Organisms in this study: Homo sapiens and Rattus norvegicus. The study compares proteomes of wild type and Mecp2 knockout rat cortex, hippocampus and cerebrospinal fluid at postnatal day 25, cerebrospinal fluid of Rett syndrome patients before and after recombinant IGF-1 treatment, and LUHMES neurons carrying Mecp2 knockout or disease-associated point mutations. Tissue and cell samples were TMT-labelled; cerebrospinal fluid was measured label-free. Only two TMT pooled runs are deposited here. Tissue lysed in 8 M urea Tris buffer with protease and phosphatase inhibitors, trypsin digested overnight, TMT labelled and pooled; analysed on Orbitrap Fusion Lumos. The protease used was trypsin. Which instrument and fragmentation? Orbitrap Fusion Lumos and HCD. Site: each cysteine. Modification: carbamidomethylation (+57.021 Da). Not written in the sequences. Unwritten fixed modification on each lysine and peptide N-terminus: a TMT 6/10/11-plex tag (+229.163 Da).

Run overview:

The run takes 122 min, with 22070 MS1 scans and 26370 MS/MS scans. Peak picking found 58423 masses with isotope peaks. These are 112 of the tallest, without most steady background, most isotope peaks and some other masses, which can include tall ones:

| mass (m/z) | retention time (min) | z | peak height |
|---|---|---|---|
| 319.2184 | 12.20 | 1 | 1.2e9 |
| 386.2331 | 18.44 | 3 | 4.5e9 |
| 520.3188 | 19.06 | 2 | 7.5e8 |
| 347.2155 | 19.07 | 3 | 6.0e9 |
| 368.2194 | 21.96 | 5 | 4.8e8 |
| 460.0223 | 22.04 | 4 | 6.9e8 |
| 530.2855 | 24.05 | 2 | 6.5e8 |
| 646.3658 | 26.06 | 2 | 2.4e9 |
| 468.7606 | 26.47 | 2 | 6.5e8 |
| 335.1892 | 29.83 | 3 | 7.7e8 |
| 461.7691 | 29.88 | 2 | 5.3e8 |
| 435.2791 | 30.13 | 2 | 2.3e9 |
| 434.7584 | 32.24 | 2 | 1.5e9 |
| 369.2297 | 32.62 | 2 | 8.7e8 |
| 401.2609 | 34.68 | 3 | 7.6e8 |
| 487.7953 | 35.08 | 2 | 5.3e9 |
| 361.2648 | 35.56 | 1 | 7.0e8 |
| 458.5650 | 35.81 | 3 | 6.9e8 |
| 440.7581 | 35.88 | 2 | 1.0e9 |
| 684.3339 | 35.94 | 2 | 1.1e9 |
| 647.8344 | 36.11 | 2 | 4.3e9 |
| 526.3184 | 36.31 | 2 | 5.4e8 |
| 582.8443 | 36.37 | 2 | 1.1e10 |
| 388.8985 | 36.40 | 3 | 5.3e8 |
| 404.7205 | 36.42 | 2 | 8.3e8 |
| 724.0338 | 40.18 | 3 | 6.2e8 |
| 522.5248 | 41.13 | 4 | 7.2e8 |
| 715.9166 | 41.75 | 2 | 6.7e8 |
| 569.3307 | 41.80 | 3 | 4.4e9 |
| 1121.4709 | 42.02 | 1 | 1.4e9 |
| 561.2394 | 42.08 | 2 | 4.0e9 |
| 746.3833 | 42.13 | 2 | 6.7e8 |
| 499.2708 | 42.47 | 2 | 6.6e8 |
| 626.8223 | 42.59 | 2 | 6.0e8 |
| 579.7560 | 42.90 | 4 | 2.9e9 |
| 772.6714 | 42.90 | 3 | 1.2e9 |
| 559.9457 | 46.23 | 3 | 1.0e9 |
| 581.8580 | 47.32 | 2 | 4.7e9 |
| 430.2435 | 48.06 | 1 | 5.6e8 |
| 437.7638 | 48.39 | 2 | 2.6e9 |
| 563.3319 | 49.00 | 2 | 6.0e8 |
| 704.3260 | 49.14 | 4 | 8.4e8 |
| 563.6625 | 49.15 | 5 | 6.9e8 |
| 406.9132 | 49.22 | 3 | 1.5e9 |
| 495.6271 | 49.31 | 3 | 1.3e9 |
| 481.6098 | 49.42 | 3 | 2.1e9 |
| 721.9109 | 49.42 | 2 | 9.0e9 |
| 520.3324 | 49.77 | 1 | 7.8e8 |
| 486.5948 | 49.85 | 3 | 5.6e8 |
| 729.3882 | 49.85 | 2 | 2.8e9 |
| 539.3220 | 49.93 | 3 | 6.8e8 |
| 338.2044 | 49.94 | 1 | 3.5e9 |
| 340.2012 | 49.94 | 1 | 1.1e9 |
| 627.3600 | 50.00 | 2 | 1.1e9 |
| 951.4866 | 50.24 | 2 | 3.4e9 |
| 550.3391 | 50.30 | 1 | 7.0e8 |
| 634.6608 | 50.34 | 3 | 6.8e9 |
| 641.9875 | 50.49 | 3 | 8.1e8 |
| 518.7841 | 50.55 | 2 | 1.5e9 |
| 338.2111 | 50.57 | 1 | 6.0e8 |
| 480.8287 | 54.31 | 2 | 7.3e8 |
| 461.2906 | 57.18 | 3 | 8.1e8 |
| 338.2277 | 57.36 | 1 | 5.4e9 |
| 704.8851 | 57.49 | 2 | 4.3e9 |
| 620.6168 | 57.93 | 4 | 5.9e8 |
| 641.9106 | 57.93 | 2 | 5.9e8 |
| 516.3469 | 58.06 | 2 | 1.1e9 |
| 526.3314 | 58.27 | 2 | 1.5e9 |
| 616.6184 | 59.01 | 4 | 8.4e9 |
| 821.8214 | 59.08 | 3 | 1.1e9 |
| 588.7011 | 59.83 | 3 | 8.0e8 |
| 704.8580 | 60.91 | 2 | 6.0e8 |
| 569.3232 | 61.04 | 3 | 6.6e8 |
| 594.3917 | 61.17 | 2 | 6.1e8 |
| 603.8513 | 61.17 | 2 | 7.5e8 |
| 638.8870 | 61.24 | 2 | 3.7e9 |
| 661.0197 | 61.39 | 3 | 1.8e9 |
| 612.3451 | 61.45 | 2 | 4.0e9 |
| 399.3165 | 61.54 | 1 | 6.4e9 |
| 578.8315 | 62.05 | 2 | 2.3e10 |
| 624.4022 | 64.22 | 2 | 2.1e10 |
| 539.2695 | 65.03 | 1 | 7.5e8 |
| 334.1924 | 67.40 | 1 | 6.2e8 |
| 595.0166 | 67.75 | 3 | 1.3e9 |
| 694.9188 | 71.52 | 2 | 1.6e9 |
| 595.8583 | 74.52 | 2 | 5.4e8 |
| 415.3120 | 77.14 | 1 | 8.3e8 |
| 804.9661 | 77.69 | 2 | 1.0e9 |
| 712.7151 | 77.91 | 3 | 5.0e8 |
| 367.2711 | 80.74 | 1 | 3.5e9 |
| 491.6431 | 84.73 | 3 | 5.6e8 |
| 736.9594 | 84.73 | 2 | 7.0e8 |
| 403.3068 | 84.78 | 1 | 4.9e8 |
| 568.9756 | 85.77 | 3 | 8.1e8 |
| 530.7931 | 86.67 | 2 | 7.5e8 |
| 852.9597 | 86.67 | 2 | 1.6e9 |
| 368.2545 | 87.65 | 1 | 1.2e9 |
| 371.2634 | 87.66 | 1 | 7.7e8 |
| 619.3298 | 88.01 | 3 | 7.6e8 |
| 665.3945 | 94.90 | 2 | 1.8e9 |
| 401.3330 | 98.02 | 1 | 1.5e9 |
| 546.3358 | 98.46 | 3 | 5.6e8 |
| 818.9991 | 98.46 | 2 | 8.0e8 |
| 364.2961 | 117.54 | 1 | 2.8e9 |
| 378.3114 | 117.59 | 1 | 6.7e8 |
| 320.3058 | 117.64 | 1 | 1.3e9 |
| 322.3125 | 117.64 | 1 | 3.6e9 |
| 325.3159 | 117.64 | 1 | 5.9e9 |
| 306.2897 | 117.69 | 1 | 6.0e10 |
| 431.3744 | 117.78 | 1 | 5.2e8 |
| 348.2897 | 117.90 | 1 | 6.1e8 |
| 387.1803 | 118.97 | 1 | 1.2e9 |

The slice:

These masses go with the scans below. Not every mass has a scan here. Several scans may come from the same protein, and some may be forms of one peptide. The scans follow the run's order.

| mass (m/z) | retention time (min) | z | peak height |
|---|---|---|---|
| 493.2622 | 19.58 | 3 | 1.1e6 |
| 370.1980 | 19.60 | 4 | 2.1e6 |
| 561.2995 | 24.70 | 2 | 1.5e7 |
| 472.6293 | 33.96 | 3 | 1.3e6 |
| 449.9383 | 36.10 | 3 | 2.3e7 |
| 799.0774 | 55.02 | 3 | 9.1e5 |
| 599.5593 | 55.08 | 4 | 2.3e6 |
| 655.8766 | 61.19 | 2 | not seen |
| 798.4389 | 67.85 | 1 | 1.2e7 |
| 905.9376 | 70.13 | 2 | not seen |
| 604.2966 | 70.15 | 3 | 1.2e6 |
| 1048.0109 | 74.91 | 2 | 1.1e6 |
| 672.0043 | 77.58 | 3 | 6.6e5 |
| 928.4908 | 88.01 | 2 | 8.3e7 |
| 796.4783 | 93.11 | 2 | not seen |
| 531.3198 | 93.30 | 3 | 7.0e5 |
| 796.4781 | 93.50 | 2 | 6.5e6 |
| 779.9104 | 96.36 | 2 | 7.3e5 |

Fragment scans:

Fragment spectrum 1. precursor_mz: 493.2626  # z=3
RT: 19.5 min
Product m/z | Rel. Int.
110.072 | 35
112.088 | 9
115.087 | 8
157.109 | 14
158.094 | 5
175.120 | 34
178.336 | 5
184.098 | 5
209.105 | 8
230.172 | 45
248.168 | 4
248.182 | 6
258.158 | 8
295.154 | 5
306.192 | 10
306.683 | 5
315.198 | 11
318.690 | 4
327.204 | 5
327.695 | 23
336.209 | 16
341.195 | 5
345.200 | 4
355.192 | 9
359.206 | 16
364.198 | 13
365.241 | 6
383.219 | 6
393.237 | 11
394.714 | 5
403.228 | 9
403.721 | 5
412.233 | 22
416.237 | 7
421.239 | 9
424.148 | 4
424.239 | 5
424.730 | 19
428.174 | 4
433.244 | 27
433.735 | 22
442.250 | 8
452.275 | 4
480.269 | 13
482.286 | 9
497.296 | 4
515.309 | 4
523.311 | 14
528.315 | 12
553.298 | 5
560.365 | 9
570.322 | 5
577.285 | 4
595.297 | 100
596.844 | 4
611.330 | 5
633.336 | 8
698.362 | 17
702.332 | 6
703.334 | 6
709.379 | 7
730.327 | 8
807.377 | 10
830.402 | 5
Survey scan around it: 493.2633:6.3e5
Candidate sequences:
  YSDPDRRPSR (90%)
Fragment annotation:
- y1, 175.120
- y3, 359.206
- y4, 515.309
- y4^2, 258.158
- y5^2, 336.209
- y7^2, 442.250
- b1, 393.237
- b2, 480.269
- b3, 595.297
- b5, 807.377
- y1-H2O, 157.109
- y1-NH3, 158.094
- y3-H2O, 341.195
- y4-H2O, 497.296
- y5-H2O^2, 327.204
- y5-NH3^2, 327.695
- y7-H2O^2, 433.244
- y7-NH3^2, 433.735
- b3-H2O, 577.285
- a1, 365.241
- a2, 452.275
- PDRRPS internal, 709.379
- R-NH3 immonium, 112.088
- intact tag, 230.172

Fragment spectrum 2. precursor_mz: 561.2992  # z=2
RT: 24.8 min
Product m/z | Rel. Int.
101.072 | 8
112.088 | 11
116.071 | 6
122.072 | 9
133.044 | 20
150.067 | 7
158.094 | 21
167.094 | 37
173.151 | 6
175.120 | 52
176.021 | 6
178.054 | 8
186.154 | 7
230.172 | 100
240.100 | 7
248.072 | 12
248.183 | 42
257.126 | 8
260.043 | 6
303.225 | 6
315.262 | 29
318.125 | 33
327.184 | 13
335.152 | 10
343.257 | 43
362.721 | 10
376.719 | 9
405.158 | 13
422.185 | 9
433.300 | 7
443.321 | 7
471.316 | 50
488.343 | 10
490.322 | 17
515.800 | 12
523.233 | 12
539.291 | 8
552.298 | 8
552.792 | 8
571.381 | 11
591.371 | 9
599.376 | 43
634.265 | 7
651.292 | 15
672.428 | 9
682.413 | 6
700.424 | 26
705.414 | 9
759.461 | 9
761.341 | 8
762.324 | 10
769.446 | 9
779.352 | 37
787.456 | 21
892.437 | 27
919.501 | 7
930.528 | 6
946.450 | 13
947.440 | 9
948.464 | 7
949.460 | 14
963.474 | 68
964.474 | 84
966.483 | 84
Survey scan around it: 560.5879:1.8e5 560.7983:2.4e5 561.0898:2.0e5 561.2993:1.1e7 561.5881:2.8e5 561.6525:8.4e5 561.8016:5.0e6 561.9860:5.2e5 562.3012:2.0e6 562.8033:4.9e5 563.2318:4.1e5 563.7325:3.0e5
Candidate sequences:
  LQQTSCR (99%)
Fragment annotation:
- y1, 175.120
- y2, 335.152
- y3, 422.185
- y4, 523.233
- y5, 651.292
- y6, 779.352
- b1, 343.257
- b2, 471.316
- b3, 599.376
- b4, 700.424
- b5, 787.456
- y1-NH3, 158.094
- y2-NH3, 318.125
- y3-NH3, 405.158
- y5-NH3, 634.265
- y6-H2O, 761.341
- y6-NH3, 762.324
- b4-H2O, 682.413
- b5-H2O, 769.446
- a1, 315.262
- a2, 443.321
- a3, 571.381
- a4, 672.428
- a5, 759.461
- precursor-H2O^2, 552.298
- precursor-NH3^2, 552.792
- Q immonium, 101.072
- R-NH3 immonium, 112.088
- C(cam) immonium, 133.044
- intact tag, 230.172

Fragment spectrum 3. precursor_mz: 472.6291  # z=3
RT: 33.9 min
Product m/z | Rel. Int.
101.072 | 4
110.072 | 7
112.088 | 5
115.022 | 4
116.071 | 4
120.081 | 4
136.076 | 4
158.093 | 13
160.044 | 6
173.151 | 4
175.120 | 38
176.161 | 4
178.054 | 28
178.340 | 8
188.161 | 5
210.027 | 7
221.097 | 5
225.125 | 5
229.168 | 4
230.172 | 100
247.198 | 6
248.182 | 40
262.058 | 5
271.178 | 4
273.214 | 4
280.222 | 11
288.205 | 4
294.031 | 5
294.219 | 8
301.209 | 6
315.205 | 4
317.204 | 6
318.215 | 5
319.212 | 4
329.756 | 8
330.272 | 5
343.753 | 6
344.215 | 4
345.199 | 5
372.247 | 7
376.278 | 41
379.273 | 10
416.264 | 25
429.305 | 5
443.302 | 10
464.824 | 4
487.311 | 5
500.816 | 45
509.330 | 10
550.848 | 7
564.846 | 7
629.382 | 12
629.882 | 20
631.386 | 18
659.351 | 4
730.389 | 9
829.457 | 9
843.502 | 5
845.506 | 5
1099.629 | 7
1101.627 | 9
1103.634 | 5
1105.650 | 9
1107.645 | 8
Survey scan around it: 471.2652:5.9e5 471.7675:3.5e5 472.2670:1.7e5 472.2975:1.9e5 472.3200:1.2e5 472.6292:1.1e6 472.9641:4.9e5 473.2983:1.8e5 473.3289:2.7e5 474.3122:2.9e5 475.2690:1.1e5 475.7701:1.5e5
Candidate sequences:
  KVAQDQLR (99%)
Fragment annotation:
- y1, 175.120
- y2, 288.205
- y3, 416.264
- y5, 659.351
- y6, 730.389
- y7, 829.457
- b1^2, 294.219
- b2^2, 343.753
- b3^2, 379.273
- b4^2, 443.302
- b5^2, 500.816
- b6^2, 564.846
- y1-NH3, 158.093
- y2-NH3, 271.178
- Q immonium, 101.072
- R-NH3 immonium, 112.088
- intact tag, 230.172

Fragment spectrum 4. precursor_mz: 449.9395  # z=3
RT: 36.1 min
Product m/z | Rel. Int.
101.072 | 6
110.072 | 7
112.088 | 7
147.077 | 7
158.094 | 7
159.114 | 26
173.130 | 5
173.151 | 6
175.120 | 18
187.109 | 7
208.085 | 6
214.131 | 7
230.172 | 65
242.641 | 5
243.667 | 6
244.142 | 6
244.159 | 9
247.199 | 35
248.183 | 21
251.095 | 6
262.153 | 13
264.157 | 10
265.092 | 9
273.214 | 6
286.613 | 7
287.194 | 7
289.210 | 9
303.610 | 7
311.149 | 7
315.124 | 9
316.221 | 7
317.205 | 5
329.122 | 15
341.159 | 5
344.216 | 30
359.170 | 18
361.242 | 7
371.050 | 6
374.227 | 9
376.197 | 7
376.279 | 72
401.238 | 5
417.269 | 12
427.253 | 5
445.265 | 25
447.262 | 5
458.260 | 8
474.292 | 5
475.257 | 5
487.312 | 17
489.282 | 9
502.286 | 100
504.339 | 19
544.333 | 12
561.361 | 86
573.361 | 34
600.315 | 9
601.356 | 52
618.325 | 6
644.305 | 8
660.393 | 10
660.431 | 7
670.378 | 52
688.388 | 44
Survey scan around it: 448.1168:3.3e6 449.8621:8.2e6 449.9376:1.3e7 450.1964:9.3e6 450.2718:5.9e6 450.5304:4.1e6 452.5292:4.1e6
Candidate sequences:
  NTGVSVGQK (99%)
Fragment annotation:
- y1, 376.279
- y2, 504.339
- y3, 561.361
- y4, 660.431
- b1, 344.216
- b2, 445.265
- b3, 502.286
- b4, 601.356
- b5, 688.388
- y2-NH3, 487.312
- y2-NH3^2, 244.159
- y3-NH3, 544.333
- b2-H2O, 427.253
- b5-H2O, 670.378
- a1, 316.221
- a2, 417.269
- a3, 474.292
- a4, 573.361
- a5, 660.393
- VS-CO internal, 159.114
- VS internal, 187.109
- Q immonium, 101.072
- intact tag, 230.172

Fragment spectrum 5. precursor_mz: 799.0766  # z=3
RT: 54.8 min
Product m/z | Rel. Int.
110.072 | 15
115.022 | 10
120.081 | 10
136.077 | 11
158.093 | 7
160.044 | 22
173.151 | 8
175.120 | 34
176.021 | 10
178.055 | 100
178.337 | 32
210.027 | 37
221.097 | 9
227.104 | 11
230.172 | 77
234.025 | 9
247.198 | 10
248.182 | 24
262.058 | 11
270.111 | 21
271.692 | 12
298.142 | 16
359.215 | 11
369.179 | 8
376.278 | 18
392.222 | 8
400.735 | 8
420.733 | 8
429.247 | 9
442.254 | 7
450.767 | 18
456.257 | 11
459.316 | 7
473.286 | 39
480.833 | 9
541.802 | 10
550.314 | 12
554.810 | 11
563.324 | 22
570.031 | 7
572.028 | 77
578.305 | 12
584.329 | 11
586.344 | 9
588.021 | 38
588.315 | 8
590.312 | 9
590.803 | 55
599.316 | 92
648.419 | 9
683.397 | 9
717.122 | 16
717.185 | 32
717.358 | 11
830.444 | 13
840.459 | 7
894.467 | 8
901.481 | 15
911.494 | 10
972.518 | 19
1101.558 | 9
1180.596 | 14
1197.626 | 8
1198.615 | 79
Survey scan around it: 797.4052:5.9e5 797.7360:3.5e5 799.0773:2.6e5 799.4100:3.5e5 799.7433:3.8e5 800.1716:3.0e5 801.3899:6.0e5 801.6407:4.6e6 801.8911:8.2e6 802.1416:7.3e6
Candidate sequences:
  RREEGAPGDPEAALEDNLAR (99%)
Fragment annotation:
- y1, 175.120
- y4, 473.286
- y5, 588.315
- y6, 717.358
- y7, 830.444
- y8, 901.481
- y9, 972.518
- y10, 1101.558
- y11, 1198.615
- b2^2, 271.692
- b4^2, 400.735
- b5^2, 429.247
- b8^2, 541.802
- b9, 1197.626
- b9^2, 599.316
- y1-NH3, 158.093
- y4-NH3, 456.257
- b4-NH3^2, 392.222
- b5-NH3, 840.459
- b5-NH3^2, 420.733
- b6-NH3, 911.494
- b9-NH3, 1180.596
- b9-H2O^2, 590.312
- b9-NH3^2, 590.803
- PGD internal, 270.111
- PEA internal, 298.142
- PEAA internal, 369.179
- intact tag, 230.172

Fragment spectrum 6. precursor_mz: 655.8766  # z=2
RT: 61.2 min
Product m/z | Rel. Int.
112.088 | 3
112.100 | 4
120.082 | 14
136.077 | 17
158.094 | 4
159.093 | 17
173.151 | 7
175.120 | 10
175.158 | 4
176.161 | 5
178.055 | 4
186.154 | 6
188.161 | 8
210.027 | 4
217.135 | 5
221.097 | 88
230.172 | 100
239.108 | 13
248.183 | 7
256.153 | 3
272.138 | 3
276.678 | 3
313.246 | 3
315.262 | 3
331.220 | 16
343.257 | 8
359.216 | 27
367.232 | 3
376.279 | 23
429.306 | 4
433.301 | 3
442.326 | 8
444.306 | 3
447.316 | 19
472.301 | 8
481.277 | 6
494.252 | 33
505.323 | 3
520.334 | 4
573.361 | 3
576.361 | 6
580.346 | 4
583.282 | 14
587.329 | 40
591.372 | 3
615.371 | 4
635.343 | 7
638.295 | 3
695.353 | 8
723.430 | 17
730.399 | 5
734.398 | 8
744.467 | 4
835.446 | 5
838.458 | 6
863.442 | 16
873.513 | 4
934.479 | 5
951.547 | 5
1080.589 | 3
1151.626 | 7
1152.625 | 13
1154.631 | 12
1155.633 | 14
Candidate sequences:
  ELDFEAK with an M+1 precursor (99%)
Fragment annotation:
- y1, 376.279
- y2, 447.316
- y3, 576.361
- y4, 723.430
- y5, 838.458
- y6, 951.547
- b1, 359.216
- b2, 472.301
- b3, 587.329
- b4, 734.398
- b5, 863.442
- b6, 934.479
- y2-H2O, 429.306
- a1, 331.220
- a2, 444.306
- a5, 835.446
- F immonium, 120.082
- intact tag, 230.172

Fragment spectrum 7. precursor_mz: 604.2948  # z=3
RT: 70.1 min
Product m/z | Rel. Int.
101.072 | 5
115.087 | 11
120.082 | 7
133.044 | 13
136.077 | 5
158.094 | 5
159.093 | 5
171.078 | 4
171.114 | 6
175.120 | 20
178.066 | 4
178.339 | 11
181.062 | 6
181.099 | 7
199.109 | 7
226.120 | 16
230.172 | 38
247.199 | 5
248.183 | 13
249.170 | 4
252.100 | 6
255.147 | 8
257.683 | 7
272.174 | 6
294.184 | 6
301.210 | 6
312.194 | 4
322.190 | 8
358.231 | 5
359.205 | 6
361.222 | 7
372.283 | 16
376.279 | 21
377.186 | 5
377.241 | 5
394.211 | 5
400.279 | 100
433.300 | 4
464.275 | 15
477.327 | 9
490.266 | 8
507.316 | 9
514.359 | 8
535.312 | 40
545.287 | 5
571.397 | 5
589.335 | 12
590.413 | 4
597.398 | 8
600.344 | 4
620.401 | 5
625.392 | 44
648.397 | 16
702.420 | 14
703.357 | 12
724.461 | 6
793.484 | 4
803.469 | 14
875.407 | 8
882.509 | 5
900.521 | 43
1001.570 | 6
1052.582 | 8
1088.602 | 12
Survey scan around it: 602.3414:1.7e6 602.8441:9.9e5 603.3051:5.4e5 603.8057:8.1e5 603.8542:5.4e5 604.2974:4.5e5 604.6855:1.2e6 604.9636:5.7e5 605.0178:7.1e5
Candidate sequences:
  FSAICQGDGTWSPR (99%)
Fragment annotation:
- y1, 175.120
- y2, 272.174
- y3, 359.205
- y4, 545.287
- y6, 703.357
- y8, 875.407
- b1, 377.241
- b2, 464.275
- b3, 535.312
- b4, 648.397
- y1-NH3, 158.094
- y2-NH3, 255.147
- a3, 507.316
- a4, 620.401
- Q immonium, 101.072
- F immonium, 120.082
- C(cam) immonium, 133.044
- W immonium, 159.093
- intact tag, 230.172

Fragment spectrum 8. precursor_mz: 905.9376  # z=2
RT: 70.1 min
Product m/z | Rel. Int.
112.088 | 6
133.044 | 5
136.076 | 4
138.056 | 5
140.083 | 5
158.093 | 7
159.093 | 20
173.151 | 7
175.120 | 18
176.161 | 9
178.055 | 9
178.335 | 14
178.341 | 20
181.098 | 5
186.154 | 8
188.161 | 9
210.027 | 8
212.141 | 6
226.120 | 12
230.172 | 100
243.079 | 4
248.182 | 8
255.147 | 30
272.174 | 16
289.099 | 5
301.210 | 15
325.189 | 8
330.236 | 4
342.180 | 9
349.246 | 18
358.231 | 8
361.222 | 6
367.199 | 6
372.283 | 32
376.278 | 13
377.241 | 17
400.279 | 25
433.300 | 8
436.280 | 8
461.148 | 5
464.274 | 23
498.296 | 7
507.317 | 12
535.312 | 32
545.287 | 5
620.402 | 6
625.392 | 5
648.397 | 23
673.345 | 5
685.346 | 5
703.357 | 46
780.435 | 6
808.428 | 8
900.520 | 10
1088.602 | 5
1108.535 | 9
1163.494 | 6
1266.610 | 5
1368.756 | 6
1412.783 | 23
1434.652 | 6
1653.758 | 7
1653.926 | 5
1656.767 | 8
The same neutral mass as scan 7, in a different charge state and at about the same time. Recurring here: scan 7's b1, b2, b3, b4, y1, y2, y4 and y6.
Candidate sequences:
  FSAICQGDGTWSPR (99%)
Fragment annotation:
- y1, 175.120
- y2, 272.174
- y4, 545.287
- y6, 703.357
- y10, 1163.494
- y13, 1434.652
- b1, 377.241
- b2, 464.274
- b3, 535.312
- b4, 648.397
- b5, 808.428
- b8, 1108.535
- b10, 1266.610
- y1-NH3, 158.093
- y2-NH3, 255.147
- y3-NH3, 342.180
- y6-H2O, 685.346
- a1, 349.246
- a2, 436.280
- a3, 507.317
- a4, 620.402
- a5, 780.435
- CQ internal, 289.099
- CQGD internal, 461.148
- R-NH3 immonium, 112.088
- C(cam) immonium, 133.044
- W immonium, 159.093
- intact tag, 230.172

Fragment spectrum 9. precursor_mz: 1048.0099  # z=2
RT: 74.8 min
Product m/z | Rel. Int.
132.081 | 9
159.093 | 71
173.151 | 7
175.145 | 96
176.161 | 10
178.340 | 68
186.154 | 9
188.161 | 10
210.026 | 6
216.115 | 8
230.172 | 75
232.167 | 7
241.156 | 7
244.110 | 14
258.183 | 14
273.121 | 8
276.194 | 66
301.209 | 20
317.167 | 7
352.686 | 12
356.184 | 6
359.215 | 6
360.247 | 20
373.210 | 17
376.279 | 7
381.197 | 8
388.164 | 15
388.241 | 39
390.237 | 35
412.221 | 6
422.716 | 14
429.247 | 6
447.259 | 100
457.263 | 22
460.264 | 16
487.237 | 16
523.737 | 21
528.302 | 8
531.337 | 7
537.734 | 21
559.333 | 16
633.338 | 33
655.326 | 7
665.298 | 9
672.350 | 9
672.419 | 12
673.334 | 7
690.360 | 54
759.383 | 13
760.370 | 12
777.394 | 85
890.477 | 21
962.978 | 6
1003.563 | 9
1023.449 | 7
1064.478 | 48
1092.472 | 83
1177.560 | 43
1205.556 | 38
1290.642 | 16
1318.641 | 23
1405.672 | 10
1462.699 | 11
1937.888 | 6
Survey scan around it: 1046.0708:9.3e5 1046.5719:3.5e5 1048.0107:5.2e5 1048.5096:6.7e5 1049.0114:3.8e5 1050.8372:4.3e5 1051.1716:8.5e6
Candidate sequences: unknown

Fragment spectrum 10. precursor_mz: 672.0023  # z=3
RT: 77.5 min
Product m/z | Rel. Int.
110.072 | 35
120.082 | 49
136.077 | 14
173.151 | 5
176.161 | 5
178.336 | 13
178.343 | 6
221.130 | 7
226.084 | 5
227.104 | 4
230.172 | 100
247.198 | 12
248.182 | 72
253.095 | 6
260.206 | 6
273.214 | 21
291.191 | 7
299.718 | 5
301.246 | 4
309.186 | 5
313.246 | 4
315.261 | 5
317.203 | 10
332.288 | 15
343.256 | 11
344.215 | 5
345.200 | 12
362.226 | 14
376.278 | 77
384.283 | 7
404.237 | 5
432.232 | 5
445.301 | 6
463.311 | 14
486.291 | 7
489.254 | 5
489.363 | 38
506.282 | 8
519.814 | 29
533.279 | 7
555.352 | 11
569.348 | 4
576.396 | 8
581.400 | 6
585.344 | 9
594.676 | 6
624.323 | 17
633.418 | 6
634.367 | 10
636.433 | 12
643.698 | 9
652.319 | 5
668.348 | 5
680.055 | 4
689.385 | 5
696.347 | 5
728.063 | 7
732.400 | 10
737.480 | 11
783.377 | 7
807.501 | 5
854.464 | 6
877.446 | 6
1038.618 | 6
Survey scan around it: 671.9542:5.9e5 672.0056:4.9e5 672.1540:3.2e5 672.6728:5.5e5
Candidate sequences: not identified

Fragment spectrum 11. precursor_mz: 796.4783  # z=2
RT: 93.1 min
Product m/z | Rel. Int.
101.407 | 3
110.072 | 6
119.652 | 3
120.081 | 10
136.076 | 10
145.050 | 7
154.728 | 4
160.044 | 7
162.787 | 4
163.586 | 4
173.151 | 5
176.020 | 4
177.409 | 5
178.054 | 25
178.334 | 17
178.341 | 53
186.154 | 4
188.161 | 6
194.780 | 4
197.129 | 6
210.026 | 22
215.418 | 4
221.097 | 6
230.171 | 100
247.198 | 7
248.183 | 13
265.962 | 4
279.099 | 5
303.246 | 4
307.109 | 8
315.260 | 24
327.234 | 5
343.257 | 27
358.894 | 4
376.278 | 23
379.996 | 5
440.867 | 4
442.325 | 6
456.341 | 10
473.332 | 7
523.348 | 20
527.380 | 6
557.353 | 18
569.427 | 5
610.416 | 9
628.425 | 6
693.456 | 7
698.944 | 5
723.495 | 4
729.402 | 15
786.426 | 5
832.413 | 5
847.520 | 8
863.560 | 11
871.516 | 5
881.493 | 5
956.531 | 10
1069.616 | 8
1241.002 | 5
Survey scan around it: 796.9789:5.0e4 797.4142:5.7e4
Candidate sequences:
  IVDGDGLGIFK (99%)
Fragment annotation:
- y1, 376.278
- y2, 523.348
- y4, 693.456
- y6, 863.560
- b1, 343.257
- b2, 442.325
- b3, 557.353
- b5, 729.402
- b6, 786.426
- b8, 956.531
- b9, 1069.616
- b7-H2O, 881.493
- a1, 315.260
- F immonium, 120.081
- intact tag, 230.171

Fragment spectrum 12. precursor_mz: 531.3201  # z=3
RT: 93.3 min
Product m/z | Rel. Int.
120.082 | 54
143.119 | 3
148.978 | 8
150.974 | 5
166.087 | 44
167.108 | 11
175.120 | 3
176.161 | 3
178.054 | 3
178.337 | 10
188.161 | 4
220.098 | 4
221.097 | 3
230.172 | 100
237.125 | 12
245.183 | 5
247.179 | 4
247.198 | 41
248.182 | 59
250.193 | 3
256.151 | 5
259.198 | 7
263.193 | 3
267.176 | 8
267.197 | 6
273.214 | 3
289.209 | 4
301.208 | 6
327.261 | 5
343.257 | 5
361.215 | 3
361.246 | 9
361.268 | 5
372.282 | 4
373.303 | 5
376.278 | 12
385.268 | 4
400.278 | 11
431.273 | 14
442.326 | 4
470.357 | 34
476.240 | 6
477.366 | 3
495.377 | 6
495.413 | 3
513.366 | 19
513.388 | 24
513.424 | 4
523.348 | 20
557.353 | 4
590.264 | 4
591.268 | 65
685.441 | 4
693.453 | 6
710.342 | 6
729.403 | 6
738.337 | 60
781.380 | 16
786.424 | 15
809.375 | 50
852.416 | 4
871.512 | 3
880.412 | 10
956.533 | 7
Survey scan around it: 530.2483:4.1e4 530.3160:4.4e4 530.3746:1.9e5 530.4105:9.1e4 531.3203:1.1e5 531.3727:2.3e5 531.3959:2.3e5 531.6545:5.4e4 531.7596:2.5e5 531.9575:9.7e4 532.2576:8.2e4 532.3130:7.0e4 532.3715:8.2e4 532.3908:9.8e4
Same neutral mass as scan 11, in a different charge state and at about the same time. The peaks in common include that scan's b2, b3, b5, b6, b8, y1, y2 and y4.
Candidate sequences:
  IVDGDGLGIFK (99%)
Fragment annotation:
- y1, 376.278
- y2, 523.348
- y4, 693.453
- b1, 343.257
- b2, 442.326
- b3, 557.353
- b5, 729.403
- b6, 786.424
- b8, 956.533
- F immonium, 120.082
- intact tag, 230.172

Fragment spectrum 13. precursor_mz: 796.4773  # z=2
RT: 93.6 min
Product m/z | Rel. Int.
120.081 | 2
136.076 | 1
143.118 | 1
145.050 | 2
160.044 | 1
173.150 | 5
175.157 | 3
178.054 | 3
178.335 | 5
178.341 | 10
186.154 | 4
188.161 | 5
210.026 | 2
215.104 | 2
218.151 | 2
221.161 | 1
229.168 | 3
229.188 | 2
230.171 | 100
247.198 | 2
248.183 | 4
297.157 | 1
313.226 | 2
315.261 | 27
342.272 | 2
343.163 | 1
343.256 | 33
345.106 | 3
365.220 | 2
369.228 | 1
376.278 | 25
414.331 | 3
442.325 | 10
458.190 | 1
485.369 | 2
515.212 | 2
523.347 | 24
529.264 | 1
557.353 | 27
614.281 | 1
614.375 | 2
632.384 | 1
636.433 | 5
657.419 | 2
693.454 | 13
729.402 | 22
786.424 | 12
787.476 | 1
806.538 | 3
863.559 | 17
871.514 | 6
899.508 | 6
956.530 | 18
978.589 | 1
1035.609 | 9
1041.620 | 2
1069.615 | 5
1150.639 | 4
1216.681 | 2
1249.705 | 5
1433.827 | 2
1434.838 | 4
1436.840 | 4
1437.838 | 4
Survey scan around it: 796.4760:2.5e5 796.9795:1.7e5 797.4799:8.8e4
Same neutral mass as scan 12, in a different charge state and at about the same time. The peaks in common include that scan's b2, b3, b5, b6, b8, y1, y2 and y4.
Candidate sequences:
  IVDGDGLGIFK (99%)
Fragment annotation:
- y1, 376.278
- y2, 523.347
- y3, 636.433
- y4, 693.454
- y5, 806.538
- y6, 863.559
- y7, 978.589
- y8, 1035.609
- y9, 1150.639
- y10, 1249.705
- b1, 343.256
- b2, 442.325
- b3, 557.353
- b4, 614.375
- b5, 729.402
- b6, 786.424
- b7, 899.508
- b8, 956.530
- b9, 1069.615
- b10, 1216.681
- a1, 315.261
- a2, 414.331
- a7, 871.514
- a9, 1041.620
- precursor-H2O^2, 787.476
- VD internal, 215.104
- GDGL internal, 343.163
- DGDG internal, 345.106
- F immonium, 120.081
- intact tag, 230.171

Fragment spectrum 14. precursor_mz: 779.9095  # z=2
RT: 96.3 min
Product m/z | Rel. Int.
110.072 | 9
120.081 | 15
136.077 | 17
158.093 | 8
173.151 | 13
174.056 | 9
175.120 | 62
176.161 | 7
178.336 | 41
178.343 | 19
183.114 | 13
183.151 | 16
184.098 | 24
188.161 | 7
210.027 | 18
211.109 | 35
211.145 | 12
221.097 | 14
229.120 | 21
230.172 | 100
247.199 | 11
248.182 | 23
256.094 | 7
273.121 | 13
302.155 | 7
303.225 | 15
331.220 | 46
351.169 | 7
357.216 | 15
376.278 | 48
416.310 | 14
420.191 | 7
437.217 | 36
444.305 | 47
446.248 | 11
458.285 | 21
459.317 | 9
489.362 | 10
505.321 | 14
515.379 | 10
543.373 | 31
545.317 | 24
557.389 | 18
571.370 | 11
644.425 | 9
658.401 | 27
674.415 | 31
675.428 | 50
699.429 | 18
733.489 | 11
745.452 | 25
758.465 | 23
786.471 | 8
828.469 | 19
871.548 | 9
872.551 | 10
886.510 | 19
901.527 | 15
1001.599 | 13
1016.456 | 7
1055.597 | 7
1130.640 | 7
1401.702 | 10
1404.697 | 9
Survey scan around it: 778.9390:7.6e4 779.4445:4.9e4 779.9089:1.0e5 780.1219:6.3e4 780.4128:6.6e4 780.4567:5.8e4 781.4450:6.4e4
Candidate sequences:
  TLVMAVYDFDR (99%)
Fragment annotation:
- y1, 175.120
- y3, 437.217
- y8, 1016.456
- b1, 331.220
- b2, 444.305
- b3, 543.373
- b4, 674.415
- b5, 745.452
- y1-NH3, 158.093
- y2-NH3, 273.121
- y3-NH3, 420.191
- a1, 303.225
- a2, 416.310
- a3, 515.379
- VMA internal, 302.155
- F immonium, 120.081
- Y immonium, 136.077
- intact tag, 230.172

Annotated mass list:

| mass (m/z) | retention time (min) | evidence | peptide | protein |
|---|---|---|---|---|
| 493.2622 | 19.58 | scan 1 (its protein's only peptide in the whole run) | YSDPDRRPSR | INAFM1 (rests on one peptide) |
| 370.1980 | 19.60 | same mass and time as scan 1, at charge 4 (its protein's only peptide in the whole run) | YSDPDRRPSR | INAFM1 (rests on one peptide) |
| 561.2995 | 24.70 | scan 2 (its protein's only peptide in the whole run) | LQQTSCR | RARRES2 (rests on one peptide) |
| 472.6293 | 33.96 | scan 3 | KVAQDQLR | MAN1A1 |
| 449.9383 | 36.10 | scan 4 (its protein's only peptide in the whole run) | NTGVSVGQK | OPCML (rests on one peptide) |
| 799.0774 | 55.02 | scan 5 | RREEGAPGDPEAALEDNLAR | MAN1A1 |
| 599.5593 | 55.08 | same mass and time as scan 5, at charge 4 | RREEGAPGDPEAALEDNLAR | MAN1A1 |
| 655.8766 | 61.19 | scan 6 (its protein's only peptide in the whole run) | ELDFEAK with an M+1 precursor | CDH7 (rests on one peptide) |
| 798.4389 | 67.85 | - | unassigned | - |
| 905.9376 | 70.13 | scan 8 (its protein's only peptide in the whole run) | FSAICQGDGTWSPR | C4BPA (rests on one peptide) |
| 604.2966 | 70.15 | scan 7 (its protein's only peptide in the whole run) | FSAICQGDGTWSPR | C4BPA (rests on one peptide) |
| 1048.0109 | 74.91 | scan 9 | unassigned | - |
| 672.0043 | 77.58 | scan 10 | unassigned | - |
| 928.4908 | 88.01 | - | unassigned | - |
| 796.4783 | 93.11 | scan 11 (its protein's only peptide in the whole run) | IVDGDGLGIFK | CDH7 (rests on one peptide) |
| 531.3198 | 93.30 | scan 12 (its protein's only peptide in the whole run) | IVDGDGLGIFK | CDH7 (rests on one peptide) |
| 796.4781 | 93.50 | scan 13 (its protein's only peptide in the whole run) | IVDGDGLGIFK | CDH7 (rests on one peptide) |
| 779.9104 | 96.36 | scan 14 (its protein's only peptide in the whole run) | TLVMAVYDFDR | SYT1 (rests on one peptide) |

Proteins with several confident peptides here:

- Scans 3 and 5: 2 peptides of Mannosyl-oligosaccharide 1,2-alpha-mannosidase IA (MAN1A1, P33908, Homo sapiens). These scans cover residues 104-123 and 156-163 of its 653 residues.
- Scans 6, 11, 12 and 13: 2 peptides of Cadherin-7 (CDH7, Q9ULB5, Homo sapiens). These scans cover residues 301-311 and 328-334 of its 785 residues.